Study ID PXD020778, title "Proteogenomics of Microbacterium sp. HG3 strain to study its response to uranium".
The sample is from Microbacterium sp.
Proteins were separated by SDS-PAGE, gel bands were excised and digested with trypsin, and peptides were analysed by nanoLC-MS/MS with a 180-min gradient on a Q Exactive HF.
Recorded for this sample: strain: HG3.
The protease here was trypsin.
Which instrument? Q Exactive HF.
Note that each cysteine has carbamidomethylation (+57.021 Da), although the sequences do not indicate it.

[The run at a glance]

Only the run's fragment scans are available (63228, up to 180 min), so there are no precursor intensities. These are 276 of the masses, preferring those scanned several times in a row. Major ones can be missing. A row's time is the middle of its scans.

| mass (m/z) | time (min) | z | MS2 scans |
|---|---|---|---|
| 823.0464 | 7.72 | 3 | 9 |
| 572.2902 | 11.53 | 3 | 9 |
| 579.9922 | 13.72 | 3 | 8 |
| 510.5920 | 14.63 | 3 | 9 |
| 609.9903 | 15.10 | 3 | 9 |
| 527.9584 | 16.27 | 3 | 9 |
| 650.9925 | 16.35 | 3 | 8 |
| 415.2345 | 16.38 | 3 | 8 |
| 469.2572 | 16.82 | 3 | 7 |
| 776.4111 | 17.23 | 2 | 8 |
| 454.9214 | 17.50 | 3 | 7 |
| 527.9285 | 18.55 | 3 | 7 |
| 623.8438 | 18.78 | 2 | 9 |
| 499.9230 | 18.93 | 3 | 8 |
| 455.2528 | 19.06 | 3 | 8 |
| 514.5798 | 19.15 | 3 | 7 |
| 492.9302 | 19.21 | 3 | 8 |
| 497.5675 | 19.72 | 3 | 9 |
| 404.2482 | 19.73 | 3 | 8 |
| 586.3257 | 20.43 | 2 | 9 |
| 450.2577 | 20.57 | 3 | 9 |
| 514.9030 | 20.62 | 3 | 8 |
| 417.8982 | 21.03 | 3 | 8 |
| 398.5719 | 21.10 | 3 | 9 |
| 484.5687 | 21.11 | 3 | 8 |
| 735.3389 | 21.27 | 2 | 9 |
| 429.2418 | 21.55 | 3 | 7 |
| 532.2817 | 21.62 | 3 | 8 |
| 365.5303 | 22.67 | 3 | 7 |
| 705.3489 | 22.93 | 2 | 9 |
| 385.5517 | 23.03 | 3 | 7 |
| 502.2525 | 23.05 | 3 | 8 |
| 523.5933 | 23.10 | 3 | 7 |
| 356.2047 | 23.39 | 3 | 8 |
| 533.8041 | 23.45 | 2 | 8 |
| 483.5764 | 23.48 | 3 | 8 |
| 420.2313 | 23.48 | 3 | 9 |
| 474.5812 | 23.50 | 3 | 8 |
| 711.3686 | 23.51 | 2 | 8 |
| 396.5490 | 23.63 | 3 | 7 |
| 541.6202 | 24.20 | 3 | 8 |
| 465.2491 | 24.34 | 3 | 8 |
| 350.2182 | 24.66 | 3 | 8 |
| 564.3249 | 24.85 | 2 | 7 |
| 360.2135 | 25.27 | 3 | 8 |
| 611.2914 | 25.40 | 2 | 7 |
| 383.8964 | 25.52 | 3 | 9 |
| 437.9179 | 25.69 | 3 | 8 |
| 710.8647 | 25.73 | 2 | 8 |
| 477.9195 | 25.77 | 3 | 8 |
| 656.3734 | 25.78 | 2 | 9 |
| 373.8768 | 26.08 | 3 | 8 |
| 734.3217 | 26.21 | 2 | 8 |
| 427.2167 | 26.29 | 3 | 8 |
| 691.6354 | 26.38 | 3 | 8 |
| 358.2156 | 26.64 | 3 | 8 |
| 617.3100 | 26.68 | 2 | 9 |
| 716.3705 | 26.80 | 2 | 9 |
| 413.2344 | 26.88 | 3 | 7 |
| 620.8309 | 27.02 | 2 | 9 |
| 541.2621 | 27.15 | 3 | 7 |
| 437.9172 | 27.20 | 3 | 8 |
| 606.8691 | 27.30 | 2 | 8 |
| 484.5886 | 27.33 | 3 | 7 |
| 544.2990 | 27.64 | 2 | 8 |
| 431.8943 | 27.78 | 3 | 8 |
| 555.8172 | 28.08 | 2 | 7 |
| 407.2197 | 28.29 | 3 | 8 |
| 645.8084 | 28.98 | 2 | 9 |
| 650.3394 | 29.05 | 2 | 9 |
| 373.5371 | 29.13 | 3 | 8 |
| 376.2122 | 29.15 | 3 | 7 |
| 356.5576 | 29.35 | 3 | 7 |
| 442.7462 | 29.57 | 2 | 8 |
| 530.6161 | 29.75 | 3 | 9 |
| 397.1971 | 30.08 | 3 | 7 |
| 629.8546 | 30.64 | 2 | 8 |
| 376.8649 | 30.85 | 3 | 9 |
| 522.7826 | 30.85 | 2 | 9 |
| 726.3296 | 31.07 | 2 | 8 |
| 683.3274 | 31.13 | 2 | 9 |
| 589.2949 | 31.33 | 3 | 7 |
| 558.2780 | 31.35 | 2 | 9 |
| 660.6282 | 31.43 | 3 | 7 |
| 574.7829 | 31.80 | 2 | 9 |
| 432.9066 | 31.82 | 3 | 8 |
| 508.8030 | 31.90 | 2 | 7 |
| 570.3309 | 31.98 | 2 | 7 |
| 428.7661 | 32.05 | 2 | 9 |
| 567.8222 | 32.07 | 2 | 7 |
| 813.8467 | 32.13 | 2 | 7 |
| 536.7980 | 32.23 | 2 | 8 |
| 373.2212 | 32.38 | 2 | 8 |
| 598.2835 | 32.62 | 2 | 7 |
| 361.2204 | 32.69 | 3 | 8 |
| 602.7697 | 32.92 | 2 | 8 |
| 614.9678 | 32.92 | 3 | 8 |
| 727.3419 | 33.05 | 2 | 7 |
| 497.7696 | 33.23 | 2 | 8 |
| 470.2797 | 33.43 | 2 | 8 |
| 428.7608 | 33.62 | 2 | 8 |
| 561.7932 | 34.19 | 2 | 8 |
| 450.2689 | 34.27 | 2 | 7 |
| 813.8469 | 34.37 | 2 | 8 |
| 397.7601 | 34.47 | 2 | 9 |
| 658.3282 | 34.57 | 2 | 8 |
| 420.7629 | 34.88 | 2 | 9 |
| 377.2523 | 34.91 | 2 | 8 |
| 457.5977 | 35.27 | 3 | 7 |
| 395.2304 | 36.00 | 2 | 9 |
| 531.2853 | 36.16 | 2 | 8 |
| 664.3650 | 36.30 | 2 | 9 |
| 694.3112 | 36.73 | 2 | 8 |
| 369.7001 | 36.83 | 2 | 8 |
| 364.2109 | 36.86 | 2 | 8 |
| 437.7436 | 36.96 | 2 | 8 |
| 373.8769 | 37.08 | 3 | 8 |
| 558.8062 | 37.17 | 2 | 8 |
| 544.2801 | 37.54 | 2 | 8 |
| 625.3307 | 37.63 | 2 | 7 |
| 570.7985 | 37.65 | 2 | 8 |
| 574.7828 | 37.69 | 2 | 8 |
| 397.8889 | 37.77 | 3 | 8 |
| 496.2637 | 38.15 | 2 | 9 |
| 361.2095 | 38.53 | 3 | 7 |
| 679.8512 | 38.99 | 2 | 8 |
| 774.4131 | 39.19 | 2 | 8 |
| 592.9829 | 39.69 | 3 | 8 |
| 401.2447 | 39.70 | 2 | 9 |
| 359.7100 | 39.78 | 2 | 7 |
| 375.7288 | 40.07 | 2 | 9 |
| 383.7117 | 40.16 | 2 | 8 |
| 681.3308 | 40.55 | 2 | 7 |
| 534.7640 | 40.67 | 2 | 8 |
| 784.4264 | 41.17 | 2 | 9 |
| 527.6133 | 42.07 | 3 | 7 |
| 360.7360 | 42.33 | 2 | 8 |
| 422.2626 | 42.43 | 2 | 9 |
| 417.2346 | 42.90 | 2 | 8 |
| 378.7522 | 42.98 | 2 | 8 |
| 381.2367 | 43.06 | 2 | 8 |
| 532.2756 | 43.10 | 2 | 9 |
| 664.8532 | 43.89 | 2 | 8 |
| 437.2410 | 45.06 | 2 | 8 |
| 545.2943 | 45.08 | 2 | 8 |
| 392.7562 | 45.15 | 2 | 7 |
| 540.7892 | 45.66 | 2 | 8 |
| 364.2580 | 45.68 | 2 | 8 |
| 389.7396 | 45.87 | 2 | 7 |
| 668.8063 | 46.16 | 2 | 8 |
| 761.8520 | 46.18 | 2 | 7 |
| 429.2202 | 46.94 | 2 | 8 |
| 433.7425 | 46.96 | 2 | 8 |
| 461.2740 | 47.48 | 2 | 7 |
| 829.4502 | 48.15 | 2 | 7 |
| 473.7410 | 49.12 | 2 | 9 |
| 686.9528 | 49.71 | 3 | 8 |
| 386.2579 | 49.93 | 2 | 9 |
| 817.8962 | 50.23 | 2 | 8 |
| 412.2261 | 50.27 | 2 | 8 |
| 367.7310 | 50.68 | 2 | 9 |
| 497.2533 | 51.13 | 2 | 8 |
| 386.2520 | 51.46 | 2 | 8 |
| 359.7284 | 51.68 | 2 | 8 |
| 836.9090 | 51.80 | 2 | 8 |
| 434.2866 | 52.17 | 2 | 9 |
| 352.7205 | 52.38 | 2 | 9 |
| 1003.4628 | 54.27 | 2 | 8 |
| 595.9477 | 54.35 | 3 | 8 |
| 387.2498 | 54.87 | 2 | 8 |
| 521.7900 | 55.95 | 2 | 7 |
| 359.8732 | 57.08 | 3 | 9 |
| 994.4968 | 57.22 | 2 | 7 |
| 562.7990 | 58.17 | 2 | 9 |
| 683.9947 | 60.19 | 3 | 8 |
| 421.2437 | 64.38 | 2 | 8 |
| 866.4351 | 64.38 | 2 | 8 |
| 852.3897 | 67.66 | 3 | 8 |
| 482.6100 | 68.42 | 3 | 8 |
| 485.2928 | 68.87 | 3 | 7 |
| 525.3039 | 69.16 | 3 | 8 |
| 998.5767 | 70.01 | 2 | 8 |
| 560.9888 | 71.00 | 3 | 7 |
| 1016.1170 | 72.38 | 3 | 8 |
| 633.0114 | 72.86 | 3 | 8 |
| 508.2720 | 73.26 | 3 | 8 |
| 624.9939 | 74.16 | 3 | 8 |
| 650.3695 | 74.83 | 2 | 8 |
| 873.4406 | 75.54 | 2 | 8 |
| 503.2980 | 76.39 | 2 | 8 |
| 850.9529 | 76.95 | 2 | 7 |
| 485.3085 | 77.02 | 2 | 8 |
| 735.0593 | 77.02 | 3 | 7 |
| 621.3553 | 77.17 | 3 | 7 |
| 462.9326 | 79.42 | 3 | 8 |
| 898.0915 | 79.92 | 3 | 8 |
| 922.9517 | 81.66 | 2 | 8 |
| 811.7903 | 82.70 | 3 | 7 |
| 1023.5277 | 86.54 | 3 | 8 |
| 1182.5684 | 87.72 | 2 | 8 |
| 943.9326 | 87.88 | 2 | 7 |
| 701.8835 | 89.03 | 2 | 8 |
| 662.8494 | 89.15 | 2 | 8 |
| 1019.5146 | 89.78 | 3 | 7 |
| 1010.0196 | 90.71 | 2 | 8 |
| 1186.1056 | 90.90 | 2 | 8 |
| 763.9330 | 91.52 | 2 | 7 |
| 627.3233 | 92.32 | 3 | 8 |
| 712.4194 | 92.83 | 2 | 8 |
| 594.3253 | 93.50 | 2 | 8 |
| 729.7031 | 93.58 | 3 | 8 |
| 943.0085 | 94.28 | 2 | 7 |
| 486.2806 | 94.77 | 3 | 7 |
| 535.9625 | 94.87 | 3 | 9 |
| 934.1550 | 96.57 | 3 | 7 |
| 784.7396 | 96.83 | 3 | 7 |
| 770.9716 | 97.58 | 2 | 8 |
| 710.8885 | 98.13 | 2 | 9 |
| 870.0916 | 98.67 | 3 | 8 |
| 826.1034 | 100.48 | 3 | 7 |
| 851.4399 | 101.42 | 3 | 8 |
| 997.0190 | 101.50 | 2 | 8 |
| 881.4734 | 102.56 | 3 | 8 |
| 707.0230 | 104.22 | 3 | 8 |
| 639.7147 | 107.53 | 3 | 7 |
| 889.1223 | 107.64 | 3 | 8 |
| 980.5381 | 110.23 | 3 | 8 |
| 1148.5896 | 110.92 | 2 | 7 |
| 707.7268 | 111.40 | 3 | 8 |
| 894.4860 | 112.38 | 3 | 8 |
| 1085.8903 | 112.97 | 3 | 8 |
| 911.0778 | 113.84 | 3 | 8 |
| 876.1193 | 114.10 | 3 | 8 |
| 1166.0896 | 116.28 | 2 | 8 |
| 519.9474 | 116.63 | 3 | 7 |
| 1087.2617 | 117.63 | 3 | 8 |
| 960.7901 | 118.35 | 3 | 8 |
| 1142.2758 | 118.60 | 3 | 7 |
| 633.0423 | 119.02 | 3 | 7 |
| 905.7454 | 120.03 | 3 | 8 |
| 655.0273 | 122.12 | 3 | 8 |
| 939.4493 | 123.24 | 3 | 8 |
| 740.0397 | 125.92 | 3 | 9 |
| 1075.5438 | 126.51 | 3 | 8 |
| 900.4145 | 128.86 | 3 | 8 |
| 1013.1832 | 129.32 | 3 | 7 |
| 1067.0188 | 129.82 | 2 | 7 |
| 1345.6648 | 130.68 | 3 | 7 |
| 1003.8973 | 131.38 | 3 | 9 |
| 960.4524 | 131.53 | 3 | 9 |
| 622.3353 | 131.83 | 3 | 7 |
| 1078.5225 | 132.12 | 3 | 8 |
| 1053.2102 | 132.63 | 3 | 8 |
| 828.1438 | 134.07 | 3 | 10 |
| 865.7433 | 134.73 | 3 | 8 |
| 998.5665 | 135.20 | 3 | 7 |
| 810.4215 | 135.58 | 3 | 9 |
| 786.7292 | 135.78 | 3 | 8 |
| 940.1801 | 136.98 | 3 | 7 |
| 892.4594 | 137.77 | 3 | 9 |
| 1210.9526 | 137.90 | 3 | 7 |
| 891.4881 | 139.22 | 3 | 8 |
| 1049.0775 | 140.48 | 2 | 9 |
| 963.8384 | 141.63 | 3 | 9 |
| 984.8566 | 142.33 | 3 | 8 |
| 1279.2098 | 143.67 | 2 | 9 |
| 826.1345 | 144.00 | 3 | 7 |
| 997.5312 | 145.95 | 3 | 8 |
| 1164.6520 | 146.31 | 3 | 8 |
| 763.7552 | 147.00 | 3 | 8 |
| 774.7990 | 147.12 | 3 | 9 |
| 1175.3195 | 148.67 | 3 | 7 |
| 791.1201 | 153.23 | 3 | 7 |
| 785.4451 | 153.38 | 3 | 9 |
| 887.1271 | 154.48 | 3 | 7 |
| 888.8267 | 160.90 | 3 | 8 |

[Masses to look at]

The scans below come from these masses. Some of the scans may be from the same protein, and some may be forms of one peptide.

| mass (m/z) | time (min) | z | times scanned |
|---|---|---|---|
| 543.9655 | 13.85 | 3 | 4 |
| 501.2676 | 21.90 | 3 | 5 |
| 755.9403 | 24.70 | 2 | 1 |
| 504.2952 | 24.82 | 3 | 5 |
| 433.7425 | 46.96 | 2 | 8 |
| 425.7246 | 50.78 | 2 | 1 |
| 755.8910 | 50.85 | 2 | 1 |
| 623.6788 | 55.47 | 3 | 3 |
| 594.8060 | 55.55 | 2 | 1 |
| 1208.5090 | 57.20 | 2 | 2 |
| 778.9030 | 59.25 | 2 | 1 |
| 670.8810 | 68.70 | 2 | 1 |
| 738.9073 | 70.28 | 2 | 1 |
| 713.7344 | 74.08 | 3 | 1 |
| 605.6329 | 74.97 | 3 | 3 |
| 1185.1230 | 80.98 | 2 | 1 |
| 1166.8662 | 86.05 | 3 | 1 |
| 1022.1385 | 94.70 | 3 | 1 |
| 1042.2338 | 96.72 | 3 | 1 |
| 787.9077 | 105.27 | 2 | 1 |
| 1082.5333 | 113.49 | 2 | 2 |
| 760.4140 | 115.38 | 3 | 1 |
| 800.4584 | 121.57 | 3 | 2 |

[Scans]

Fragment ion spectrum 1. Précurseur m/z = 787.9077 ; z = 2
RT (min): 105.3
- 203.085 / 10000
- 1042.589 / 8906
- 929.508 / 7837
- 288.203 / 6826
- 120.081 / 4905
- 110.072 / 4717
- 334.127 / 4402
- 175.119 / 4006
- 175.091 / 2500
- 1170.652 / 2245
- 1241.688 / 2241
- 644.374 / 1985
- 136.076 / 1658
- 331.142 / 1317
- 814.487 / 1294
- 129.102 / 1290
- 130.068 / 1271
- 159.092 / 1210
Ranking:
- MAMAQLDAVLQDLR [99%]
Ion assignments: a2 = 175.091 | y1 = 175.119 | b2 = 203.085 | y2 = 288.203 | int(MAQ) = 331.142 | b3 = 334.127 | y5 = 644.374 | y7 = 814.487 | y8 = 929.508 | y9 = 1042.589 | y10 = 1170.652 | y11 = 1241.688

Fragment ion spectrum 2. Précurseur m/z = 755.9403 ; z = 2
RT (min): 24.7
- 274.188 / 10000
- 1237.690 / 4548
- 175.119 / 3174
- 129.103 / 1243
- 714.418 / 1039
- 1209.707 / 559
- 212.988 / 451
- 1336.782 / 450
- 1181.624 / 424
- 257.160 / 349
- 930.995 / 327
Ranking:
- KALDNVRPTLEVR [90%]
Source protein: 30S ribosomal protein S7 (rpsG, A0ACD4B4C4, Microbacterium maritypicum)
Ion assignments: y1 = 175.119 | y2-NH3 = 257.160 | y2 = 274.188 | y6 = 714.418 | y10-NH3 = 1181.624 | b11 = 1237.690

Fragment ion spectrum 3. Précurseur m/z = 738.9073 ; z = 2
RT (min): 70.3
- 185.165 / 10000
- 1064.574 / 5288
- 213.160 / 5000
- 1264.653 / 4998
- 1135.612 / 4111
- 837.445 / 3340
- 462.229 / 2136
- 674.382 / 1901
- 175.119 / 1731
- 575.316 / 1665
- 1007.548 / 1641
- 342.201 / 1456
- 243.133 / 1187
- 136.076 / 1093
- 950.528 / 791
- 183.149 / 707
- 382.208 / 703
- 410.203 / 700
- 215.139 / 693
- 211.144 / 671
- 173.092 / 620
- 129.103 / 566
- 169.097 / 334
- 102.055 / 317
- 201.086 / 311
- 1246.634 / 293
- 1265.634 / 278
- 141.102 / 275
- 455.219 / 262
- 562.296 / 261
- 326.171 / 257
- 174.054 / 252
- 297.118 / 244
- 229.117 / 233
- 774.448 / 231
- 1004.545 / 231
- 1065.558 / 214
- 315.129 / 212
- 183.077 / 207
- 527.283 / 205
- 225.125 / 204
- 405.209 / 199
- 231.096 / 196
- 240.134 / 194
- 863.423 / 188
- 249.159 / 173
Ranking:
- VIEAGGLYVLGTER [99%]
Ion assignments: imm(E) = 102.055 | imm(Y) = 136.076 | int(EA-CO) = 173.092 | y1 = 175.119 | int(EA-H2O) = 183.077 | a2 = 185.165 | int(EA) = 201.086 | b2 = 213.160 | int(IE-CO) = 215.139 | int(IE-H2O) = 225.125 | int(TE) = 231.096 | int(IE) = 243.133 | int(EAGG) = 315.129 | b3 = 342.201 | y3 = 405.209 | y4 = 462.229 | b6 = 527.283 | y5 = 575.316 | y6 = 674.382 | y7 = 837.445 | y8 = 950.528 | y9 = 1007.548 | y10 = 1064.574 | y11 = 1135.612 | y12-H2O = 1246.634 | y12 = 1264.653

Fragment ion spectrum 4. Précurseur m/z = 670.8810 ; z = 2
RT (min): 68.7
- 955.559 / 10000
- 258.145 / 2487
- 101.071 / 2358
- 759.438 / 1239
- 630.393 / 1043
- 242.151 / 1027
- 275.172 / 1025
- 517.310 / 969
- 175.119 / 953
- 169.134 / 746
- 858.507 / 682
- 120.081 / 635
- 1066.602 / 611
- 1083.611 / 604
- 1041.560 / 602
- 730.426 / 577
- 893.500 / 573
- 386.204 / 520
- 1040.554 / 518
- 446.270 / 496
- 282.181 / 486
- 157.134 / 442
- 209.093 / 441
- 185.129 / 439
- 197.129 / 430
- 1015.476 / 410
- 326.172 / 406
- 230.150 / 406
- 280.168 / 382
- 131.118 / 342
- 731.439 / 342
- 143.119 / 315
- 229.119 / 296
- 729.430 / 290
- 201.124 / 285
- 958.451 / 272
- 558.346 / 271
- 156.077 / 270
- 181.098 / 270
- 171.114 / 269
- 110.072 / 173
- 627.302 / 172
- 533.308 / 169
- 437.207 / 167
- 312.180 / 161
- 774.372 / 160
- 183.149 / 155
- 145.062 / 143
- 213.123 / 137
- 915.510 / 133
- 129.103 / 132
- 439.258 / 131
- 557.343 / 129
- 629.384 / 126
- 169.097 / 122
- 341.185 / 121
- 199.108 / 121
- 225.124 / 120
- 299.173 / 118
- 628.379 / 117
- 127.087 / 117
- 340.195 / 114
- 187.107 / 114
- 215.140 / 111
Ranking:
- SGIQPVEIASALR [99%]
Source protein: DUF2662 domain-containing protein (F6W70_16695, A0AAD3X210, Microbacterium maritypicum)
Ion assignments: imm(Q) = 101.071 | int(GI-CO) = 143.119 | b2 = 145.062 | int(IA-CO) = 157.134 | int(PV-CO) = 169.134 | int(GI) = 171.114 | y1 = 175.119 | int(IA) = 185.129 | int(PV) = 197.129 | int(VE-CO) = 201.124 | int(VE) = 229.119 | a3 = 230.150 | int(IQ) = 242.151 | b3 = 258.145 | int(GIQ) = 299.173 | int(PVE) = 326.172 | b4 = 386.204 | int(PVEI) = 439.258 | y4 = 446.270 | y5 = 517.310 | y10-H2O^2 = 533.308 | y6 = 630.393 | y7 = 759.438 | y8 = 858.507 | y9 = 955.559 | y10 = 1083.611

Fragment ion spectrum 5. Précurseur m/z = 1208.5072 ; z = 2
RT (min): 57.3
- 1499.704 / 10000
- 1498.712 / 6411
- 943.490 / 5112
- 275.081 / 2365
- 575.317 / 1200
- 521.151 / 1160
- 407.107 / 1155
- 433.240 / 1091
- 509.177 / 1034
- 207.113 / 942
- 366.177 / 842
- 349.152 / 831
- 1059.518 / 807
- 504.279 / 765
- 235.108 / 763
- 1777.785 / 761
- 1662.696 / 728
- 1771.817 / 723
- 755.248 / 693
Ranking:
- AYNCMDYPVEDDPAAEAATNAK [85%]
- AYNCMDYPVEDDPAAEAASQAK [5%]
The evidence is split between these peptides.
Source protein: a variant or close relative of Alpha/beta hydrolase (F6W70_03635, A0AAD3ZZB6, Microbacterium maritypicum)
Ion assignments (best match): a2 = 207.113 | b2 = 235.108 | int(NC) = 275.081 | b3 = 349.152 | int(CMD) = 407.107 | y4 = 433.240 | y5 = 504.279 | b4 = 509.177 | int(NCMD) = 521.151 | y6 = 575.317 | b6 = 755.248 | y10 = 943.490 | y15 = 1498.712 | y15 iso1 = 1499.704

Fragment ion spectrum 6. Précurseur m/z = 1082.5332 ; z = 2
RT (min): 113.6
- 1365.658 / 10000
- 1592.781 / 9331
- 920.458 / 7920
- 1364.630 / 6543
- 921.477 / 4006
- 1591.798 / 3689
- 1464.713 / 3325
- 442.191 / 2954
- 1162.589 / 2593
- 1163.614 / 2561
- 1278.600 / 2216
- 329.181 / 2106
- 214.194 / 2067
Ranking:
- DSGISLGAVSDLEPYWEAVR [60%]
- none of these [40%]
Ion assignments: int(SLGA) = 329.181 | b5-H2O = 442.191 | y7 = 920.458 | y9 = 1162.589 | y11 = 1364.630 | y14 = 1591.798

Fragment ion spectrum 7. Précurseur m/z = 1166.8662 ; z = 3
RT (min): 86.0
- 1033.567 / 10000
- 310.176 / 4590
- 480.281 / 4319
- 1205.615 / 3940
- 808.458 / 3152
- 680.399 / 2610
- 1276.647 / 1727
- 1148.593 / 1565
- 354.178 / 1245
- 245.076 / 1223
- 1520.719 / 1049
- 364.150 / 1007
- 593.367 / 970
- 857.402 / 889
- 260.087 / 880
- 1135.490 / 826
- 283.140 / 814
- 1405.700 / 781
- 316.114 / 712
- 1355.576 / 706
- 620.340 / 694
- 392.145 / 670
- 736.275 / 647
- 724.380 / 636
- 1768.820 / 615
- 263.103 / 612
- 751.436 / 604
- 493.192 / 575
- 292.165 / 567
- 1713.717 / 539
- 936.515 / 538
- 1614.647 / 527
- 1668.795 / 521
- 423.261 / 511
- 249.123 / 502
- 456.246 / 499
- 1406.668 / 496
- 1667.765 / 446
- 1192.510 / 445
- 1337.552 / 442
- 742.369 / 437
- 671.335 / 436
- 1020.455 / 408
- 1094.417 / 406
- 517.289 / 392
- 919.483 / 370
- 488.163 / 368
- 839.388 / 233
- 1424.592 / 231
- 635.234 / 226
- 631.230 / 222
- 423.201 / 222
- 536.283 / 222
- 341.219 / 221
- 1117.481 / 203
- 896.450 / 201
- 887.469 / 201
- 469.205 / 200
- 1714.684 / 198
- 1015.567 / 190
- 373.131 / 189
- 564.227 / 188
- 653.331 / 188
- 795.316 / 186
Ranking: no reliable match

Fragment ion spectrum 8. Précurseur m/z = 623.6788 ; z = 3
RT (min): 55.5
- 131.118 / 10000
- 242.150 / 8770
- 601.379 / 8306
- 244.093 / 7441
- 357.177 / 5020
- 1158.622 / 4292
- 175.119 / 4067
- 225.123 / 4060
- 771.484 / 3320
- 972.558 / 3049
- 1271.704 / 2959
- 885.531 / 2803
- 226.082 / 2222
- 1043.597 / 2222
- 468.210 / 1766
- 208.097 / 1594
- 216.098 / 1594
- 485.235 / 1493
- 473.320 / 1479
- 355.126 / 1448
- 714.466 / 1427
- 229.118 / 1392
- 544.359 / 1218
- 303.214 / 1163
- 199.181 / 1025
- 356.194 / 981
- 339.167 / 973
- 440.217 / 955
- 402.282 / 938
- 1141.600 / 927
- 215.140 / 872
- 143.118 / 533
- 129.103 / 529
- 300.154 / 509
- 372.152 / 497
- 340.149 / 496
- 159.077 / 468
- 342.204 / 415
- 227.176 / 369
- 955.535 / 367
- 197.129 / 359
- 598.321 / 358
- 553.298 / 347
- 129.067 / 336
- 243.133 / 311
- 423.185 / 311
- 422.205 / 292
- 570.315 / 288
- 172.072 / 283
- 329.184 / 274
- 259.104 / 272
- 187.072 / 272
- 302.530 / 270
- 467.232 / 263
Ranking:
- LQNEILDASNGLGAAVKR [99%]
Source protein: 30S ribosomal protein S7 (rpsG, A0ACD4B4C4, Microbacterium maritypicum)
Ion assignments: int(GA) = 129.067 | int(AS) = 159.077 | int(NG) = 172.072 | y1 = 175.119 | int(DA) = 187.072 | int(IL-CO) = 199.181 | int(EI-CO) = 215.140 | int(NE-CO) = 216.098 | b2-NH3 = 225.123 | int(NE-H2O) = 226.082 | int(IL) = 227.176 | int(LD) = 229.118 | b2 = 242.150 | int(EI) = 243.133 | int(NE) = 244.093 | int(SNG) = 259.104 | int(LDA) = 300.154 | y2 = 303.214 | b3-NH3 = 339.167 | int(ILD) = 342.204 | b3 = 356.194 | int(NEI) = 357.177 | int(QNE) = 372.152 | y3 = 402.282 | b4-NH3 = 468.210 | y4 = 473.320 | b4 = 485.235 | y5 = 544.359 | b5 = 598.321 | y6 = 601.379 | y7 = 714.466 | y8 = 771.484 | y9 = 885.531 | y10-NH3 = 955.535 | y10 = 972.558 | y11 = 1043.597 | y12-NH3 = 1141.600 | y12 = 1158.622 | y13 = 1271.704

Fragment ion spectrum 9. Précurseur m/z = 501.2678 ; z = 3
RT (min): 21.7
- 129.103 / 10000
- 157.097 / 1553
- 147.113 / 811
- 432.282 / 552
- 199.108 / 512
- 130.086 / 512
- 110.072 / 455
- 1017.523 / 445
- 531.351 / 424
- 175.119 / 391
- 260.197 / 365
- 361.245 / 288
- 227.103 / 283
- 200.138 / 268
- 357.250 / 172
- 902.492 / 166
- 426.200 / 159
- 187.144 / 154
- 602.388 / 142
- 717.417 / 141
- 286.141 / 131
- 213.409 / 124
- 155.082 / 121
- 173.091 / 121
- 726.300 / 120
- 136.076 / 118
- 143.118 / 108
Ranking:
- GVEAKN[Deamidated]GQDAVATLK [90%]
Source protein: 30S ribosomal protein S7 (rpsG, A0ACD4B4C4, Microbacterium maritypicum)
Ion assignments: a2 = 129.103 | y1-NH3 = 130.086 | y1 = 147.113 | int(AT-H2O) = 155.082 | b2 = 157.097 | int(AT) = 173.091 | int(AK) = 200.138 | y2 = 260.197 | b3 = 286.141 | y3 = 361.245 | y4 = 432.282 | y5 = 531.351 | y6 = 602.388 | y7 = 717.417 | y9 = 902.492 | y10 = 1017.523

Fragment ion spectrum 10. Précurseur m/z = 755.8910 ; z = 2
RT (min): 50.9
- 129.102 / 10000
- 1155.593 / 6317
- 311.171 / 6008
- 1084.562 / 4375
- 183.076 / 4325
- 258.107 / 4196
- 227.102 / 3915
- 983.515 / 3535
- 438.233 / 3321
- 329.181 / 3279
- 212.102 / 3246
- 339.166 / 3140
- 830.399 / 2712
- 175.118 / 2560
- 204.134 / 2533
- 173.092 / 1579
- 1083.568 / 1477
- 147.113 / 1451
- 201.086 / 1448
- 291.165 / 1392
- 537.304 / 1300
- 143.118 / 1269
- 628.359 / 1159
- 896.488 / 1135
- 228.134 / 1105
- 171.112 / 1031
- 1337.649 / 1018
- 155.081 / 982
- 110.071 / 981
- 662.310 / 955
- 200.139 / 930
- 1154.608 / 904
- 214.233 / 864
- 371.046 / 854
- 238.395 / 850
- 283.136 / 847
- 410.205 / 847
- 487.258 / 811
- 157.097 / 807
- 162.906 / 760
Ranking:
- EAGVATSTASVVFSGK [99%]
Source protein: LacI family transcriptional regulator (F6W70_16560, A0AAD3WZR7, Microbacterium maritypicum)
Ion assignments: y1-H2O = 129.102 | y1 = 147.113 | a2 = 173.092 | b2-H2O = 183.076 | b2 = 201.086 | y2 = 204.134 | int(AGV) = 228.134 | b3 = 258.107 | y3 = 291.165 | int(GVAT) = 329.181 | b4-H2O = 339.166 | b5-H2O = 410.205 | y4 = 438.233 | y5 = 537.304 | y11 = 1083.568 | y12 = 1154.608

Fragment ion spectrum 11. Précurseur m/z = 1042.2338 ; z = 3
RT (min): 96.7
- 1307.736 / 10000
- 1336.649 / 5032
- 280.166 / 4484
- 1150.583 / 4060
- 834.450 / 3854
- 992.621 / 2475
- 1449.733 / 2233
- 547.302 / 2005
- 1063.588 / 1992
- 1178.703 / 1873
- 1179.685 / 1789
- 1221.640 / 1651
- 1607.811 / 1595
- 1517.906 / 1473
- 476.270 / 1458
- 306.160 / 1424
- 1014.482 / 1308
Ranking:
- ALAARPSLLVADEPISALDASTQTSVAGLMR [90%]
Source protein: ABC transporter ATP-binding protein (PWF71_17335, A0AAJ5VB97, Microbacterium maritypicum)
Ion assignments: y2 = 306.160 | y4 = 476.270 | y5 = 547.302 | y8 = 834.450 | b10 = 992.621 | y11 = 1150.583 | b12 = 1178.703 | y12 = 1221.640 | b13 = 1307.736 | y13 = 1336.649 | y14 = 1449.733 | y16 = 1607.811

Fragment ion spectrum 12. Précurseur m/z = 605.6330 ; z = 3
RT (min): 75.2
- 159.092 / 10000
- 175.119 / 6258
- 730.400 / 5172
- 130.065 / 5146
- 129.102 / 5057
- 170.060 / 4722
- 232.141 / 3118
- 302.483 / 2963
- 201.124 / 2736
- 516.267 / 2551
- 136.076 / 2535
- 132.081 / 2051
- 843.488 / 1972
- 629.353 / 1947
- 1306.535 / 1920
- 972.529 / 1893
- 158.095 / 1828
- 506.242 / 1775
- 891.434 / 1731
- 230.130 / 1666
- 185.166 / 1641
Ranking:
- WAQDNDIELTLFHGR [99%]
Ion assignments: y1-NH3 = 158.095 | imm(W) = 159.092 | y1 = 175.119 | a2 = 230.130 | y2 = 232.141 | y4 = 516.267 | y5 = 629.353 | y6 = 730.400 | y7 = 843.488 | y8 = 972.529

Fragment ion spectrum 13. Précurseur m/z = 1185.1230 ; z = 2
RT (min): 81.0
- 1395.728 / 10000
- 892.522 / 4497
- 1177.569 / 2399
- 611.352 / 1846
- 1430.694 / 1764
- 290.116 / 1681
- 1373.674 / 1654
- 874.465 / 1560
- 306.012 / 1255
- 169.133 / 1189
Ranking:
- TSQTLTTQLPYQDPALPIPER [60%]
- none of these [40%]
Ion assignments: y5 = 611.352 | y8 = 892.522 | y12 = 1395.728

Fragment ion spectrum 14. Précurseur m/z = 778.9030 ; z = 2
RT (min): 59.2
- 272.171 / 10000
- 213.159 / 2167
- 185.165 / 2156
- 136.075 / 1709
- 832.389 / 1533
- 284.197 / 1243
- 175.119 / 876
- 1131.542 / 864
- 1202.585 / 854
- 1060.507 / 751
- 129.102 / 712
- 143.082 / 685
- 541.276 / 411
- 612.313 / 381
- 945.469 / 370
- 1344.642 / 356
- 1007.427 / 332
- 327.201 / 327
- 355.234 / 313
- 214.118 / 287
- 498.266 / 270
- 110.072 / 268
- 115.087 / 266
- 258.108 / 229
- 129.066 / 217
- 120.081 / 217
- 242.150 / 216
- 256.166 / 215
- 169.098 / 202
Ranking:
- VLAAAADLGYAGPDPR [90%]
Source protein: LacI family transcriptional regulator (F6W70_16560, A0AAD3WZR7, Microbacterium maritypicum)
Ion assignments: int(AA-CO) = 115.087 | int(AG) = 129.066 | imm(Y) = 136.075 | int(AA) = 143.082 | y1 = 175.119 | a2 = 185.165 | b2 = 213.159 | int(AAA) = 214.118 | int(LAA) = 256.166 | int(AAD) = 258.108 | y2 = 272.171 | b3 = 284.197 | int(LAAA) = 327.201 | b4 = 355.234 | y5 = 541.276 | y6 = 612.313 | y8 = 832.389 | y9 = 945.469 | y10 = 1060.507 | y11 = 1131.542 | y12 = 1202.585 | y14 = 1344.642

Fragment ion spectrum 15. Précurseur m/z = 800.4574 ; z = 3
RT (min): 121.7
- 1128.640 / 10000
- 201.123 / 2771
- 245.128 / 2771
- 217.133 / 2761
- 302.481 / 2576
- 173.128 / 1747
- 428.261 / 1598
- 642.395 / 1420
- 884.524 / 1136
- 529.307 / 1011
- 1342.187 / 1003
Ranking:
- SIVQSTVGTITAIPFLEITPGVR [90%]
Ion assignments: a2 = 173.128 | b2 = 201.123 | int(PF-CO) = 217.133 | int(PF) = 245.128 | y4 = 428.261 | y5 = 529.307 | y6 = 642.395 | y8 = 884.524 | y10 = 1128.640

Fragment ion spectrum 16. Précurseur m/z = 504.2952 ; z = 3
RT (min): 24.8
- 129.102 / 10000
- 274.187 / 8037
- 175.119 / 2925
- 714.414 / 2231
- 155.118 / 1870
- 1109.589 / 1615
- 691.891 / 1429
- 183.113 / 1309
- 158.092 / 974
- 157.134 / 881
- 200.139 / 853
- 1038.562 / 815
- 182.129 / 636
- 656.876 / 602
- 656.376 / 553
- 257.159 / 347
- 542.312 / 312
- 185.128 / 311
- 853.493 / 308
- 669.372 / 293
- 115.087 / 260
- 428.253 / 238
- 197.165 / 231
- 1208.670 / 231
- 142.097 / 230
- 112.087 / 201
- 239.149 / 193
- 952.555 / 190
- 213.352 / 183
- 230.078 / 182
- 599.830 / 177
Same neutral mass as scan 2, in a different charge state and at about the same time. Shared peaks include that scan's y1, y2 and y6.
Ranking:
- KALDNVRPTLEVR [99%]
Source protein: 30S ribosomal protein S7 (rpsG, A0ACD4B4C4, Microbacterium maritypicum)
Ion assignments: imm(R-NH3) = 112.087 | int(AL-CO) = 157.134 | y1-NH3 = 158.092 | y1 = 175.119 | b2-H2O = 182.129 | b2-NH3 = 183.113 | int(AL) = 185.128 | b2 = 200.139 | int(DN) = 230.078 | y2-NH3 = 257.159 | y2 = 274.187 | b4 = 428.253 | y9^2 = 542.312 | y10^2 = 599.830 | y11^2 = 656.376 | y11^2 iso1 = 656.876 | y12^2 = 691.891 | y6 = 714.414 | y7-NH3 = 853.493 | y8-NH3 = 952.555

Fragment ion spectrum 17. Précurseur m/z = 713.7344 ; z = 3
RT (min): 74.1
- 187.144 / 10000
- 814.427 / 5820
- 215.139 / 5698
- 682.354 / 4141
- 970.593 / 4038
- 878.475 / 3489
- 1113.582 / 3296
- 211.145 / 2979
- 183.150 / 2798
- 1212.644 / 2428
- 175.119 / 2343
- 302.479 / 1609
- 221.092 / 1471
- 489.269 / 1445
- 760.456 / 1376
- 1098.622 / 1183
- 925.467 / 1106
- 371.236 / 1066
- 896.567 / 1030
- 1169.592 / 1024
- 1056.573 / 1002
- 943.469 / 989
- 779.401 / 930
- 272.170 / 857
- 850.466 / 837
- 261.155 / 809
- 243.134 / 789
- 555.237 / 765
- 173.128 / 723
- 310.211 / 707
Ranking:
- RPVVN[Deamidated]DPVYGAPIVTSLVNK [80%]
- none of these [20%]
Source protein: 30S ribosomal protein S7 (rpsG, A0ACD4B4C4, Microbacterium maritypicum), if the peptide is right
Ion assignments: y2 = 261.155 | int(PIV) = 310.211 | b6 = 682.354 | y7 = 760.456 | b7 = 779.401 | b8 = 878.475 | y9 = 970.593 | b11 = 1169.592

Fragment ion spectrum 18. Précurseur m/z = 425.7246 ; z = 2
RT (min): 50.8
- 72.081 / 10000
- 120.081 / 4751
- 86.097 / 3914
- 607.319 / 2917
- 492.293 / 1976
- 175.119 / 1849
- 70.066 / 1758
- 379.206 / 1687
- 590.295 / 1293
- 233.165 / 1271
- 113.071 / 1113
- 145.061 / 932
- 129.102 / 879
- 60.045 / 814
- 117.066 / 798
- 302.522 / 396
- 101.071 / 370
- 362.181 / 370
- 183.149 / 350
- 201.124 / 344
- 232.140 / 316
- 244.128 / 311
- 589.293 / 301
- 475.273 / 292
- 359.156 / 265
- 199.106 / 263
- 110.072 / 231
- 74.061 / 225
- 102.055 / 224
Ranking:
- SGVDIFGR [99%]
Ion assignments: a1 = 60.045 | imm(V) = 72.081 | imm(L/I) = 86.097 | a2 = 117.066 | imm(F) = 120.081 | b2 = 145.061 | y1 = 175.119 | y2 = 232.140 | b3 = 244.128 | b4 = 359.156 | y3-NH3 = 362.181 | y3 = 379.206 | y4 = 492.293 | y5-NH3 = 590.295 | y5 = 607.319

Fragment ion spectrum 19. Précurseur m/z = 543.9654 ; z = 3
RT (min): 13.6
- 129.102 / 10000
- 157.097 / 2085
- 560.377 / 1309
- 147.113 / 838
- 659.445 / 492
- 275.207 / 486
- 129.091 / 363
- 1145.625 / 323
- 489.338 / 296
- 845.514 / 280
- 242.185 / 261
Compared with scan 9, the neutral mass is about 128.09 Da heavier. The peaks in common include that scan's b2 and y1. Shifted by that mass: scan 9's y3 to 489.338 (y4 here), y4 to 560.377 (y5 here), y5 to 659.445 (y6 here), y7 to 845.514 (y8 here), y10 to 1145.625 (y11 here).
Ranking:
- GVEAKN[Deamidated]GQDAVATLKK [85%]
- none of these [15%]
Source protein: 30S ribosomal protein S7 (rpsG, A0ACD4B4C4, Microbacterium maritypicum)
Ion assignments: a2 = 129.102 | y1 = 147.113 | b2 = 157.097 | int(LK) = 242.185 | y2 = 275.207 | y4 = 489.338 | y5 = 560.377 | y6 = 659.445 | y8 = 845.514 | y11 = 1145.625

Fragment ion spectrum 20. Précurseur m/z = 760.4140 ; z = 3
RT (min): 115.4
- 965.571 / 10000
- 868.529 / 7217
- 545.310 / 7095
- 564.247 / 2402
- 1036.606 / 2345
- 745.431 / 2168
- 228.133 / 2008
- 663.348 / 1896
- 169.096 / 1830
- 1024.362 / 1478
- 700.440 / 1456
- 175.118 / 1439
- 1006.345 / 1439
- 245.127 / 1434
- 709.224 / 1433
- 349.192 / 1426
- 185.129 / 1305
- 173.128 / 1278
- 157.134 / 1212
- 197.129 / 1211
Ranking:
- LNIGNPAPFGFDAPPAIVEALR [90%]
Ion assignments: int(AI-CO) = 157.134 | int(PA) = 169.096 | y1 = 175.118 | int(AI) = 185.129 | b2 = 228.133 | int(PF) = 245.127 | b7-NH3 = 663.348 | y6 = 700.440 | y8 = 868.529 | y9 = 965.571 | y10 = 1036.606

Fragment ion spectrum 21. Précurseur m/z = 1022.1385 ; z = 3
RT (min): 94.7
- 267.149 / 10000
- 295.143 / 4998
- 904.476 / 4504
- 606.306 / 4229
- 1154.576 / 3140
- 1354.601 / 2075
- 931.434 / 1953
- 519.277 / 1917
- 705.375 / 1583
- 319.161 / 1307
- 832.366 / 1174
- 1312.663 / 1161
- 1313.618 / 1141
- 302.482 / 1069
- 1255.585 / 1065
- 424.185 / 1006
Ranking:
- FFEPAFYHTDVPDWGTSYAQVSSLGDK [90%]
Ion assignments: a2 = 267.149 | b2 = 295.143 | y3 = 319.161 | b3 = 424.185 | y5 = 519.277 | y6 = 606.306 | y7 = 705.375 | y9 = 904.476 | y11 = 1154.576 | y13 = 1312.663 | b11 = 1354.601

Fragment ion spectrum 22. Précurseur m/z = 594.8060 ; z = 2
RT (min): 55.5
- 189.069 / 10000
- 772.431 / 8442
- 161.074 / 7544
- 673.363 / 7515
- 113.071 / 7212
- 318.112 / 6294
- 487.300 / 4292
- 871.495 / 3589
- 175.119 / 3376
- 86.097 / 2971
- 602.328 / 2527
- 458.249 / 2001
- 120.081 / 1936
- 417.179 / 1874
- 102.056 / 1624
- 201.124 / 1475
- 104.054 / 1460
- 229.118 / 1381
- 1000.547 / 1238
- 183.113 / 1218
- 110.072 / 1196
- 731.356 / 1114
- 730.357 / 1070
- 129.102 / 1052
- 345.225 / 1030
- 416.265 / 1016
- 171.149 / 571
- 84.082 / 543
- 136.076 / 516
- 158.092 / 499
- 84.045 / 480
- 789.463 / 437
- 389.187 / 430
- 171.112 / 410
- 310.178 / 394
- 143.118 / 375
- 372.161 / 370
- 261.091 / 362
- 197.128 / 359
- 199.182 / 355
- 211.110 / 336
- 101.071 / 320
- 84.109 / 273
Ranking:
- GMEVVADAAGLR [99%]
Source protein: biotin carboxylase (F6W70_08055, A0AAD3X595, Microbacterium maritypicum)
Ion assignments: imm(E-H2O) = 84.045 | imm(L/I) = 86.097 | imm(E) = 102.056 | imm(M) = 104.054 | int(VA-CO) = 143.118 | y1-NH3 = 158.092 | a2 = 161.074 | int(VA) = 171.112 | y1 = 175.119 | b2 = 189.069 | int(EV-CO) = 201.124 | int(EV) = 229.118 | int(ME) = 261.091 | b3 = 318.112 | y3 = 345.225 | a4 = 389.187 | y4 = 416.265 | b4 = 417.179 | y5 = 487.300 | y6 = 602.328 | y7 = 673.363 | y8 = 772.431 | y9 = 871.495 | y10 = 1000.547

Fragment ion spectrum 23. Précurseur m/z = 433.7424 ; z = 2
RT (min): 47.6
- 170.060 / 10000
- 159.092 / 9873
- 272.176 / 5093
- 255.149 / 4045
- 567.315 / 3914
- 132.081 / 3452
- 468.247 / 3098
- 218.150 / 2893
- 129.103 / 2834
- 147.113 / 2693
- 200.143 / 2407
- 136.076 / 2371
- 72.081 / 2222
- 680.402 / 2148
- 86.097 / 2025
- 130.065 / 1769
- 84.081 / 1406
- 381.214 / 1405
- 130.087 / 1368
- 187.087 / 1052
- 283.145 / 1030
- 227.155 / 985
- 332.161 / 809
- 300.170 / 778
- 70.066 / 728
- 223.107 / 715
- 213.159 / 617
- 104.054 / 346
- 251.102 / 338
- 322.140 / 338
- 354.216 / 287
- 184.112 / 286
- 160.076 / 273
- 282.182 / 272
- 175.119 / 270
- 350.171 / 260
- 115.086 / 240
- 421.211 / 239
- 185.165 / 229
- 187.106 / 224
Ranking:
- WLVSYAK [99%]
Source protein: 30S ribosomal protein S7 (rpsG, A0ACD4B4C4, Microbacterium maritypicum)
Ion assignments: imm(V) = 72.081 | imm(K-NH3) = 84.081 | imm(L/I) = 86.097 | y1-H2O = 129.103 | y1-NH3 = 130.087 | imm(Y) = 136.076 | y1 = 147.113 | imm(W) = 159.092 | int(LV-CO) = 185.165 | int(VS) = 187.106 | int(LV) = 213.159 | y2 = 218.150 | int(SY-CO) = 223.107 | int(SY) = 251.102 | a2 = 272.176 | b2 = 300.170 | int(SYA) = 322.140 | int(VSY-H2O) = 332.161 | int(VSY) = 350.171 | y3 = 381.214 | int(VSYA) = 421.211 | y4 = 468.247 | y5 = 567.315 | y6 = 680.402

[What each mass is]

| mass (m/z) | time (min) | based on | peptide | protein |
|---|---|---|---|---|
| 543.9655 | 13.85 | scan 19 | GVEAKN[Deamidated]GQDAVATLKK | rpsG |
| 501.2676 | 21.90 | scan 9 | GVEAKN[Deamidated]GQDAVATLK | rpsG |
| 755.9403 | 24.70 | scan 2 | KALDNVRPTLEVR | rpsG |
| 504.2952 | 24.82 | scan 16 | KALDNVRPTLEVR | rpsG |
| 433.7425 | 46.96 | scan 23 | WLVSYAK | rpsG |
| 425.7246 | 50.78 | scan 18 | SGVDIFGR | - |
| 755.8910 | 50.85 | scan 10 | EAGVATSTASVVFSGK | LacI family transcriptional regulator (A0AAD3WZR7) |
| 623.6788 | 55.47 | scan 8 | LQNEILDASNGLGAAVKR | rpsG |
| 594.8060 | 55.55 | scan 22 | GMEVVADAAGLR | biotin carboxylase (A0AAD3X595) |
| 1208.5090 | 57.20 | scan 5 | AYNCMDYPVEDDPAAEAATNAK | a variant or close relative of Alpha/beta hydrolase (A0AAD3ZZB6) |
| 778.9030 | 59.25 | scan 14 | VLAAAADLGYAGPDPR | LacI family transcriptional regulator (A0AAD3WZR7) |
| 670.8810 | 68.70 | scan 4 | SGIQPVEIASALR | DUF2662 domain-containing protein (A0AAD3X210) |
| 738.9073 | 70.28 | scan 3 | VIEAGGLYVLGTER | - |
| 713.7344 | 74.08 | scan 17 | RPVVN[Deamidated]DPVYGAPIVTSLVNK (uncertain) | rpsG, if the peptide is right |
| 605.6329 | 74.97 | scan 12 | WAQDNDIELTLFHGR | - |
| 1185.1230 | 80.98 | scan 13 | TSQTLTTQLPYQDPALPIPER (uncertain) | - |
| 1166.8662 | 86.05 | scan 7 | no label | - |
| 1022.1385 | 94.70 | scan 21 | FFEPAFYHTDVPDWGTSYAQVSSLGDK | - |
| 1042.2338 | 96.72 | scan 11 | ALAARPSLLVADEPISALDASTQTSVAGLMR | ABC transporter ATP-binding protein (A0AAJ5VB97) |
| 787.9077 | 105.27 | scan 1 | MAMAQLDAVLQDLR | - |
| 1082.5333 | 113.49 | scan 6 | DSGISLGAVSDLEPYWEAVR (uncertain) | - |
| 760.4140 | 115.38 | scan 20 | LNIGNPAPFGFDAPPAIVEALR | - |
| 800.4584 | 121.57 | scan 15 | SIVQSTVGTITAIPFLEITPGVR | - |

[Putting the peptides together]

- Scans 2, 8, 9, 16, 19 and 23: 5 peptides of 30S ribosomal protein S7 (rpsG, A0ACD4B4C4, Microbacterium maritypicum). These scans cover residues 49-76, 103-109 and 120-137 of its 156 residues. Scan 17 may belong here too.
- Scans 10 and 14: 2 peptides of LacI family transcriptional regulator (F6W70_16560, A0AAD3WZR7, Microbacterium maritypicum). These scans cover residues 18-33 and 44-59 of its 353 residues.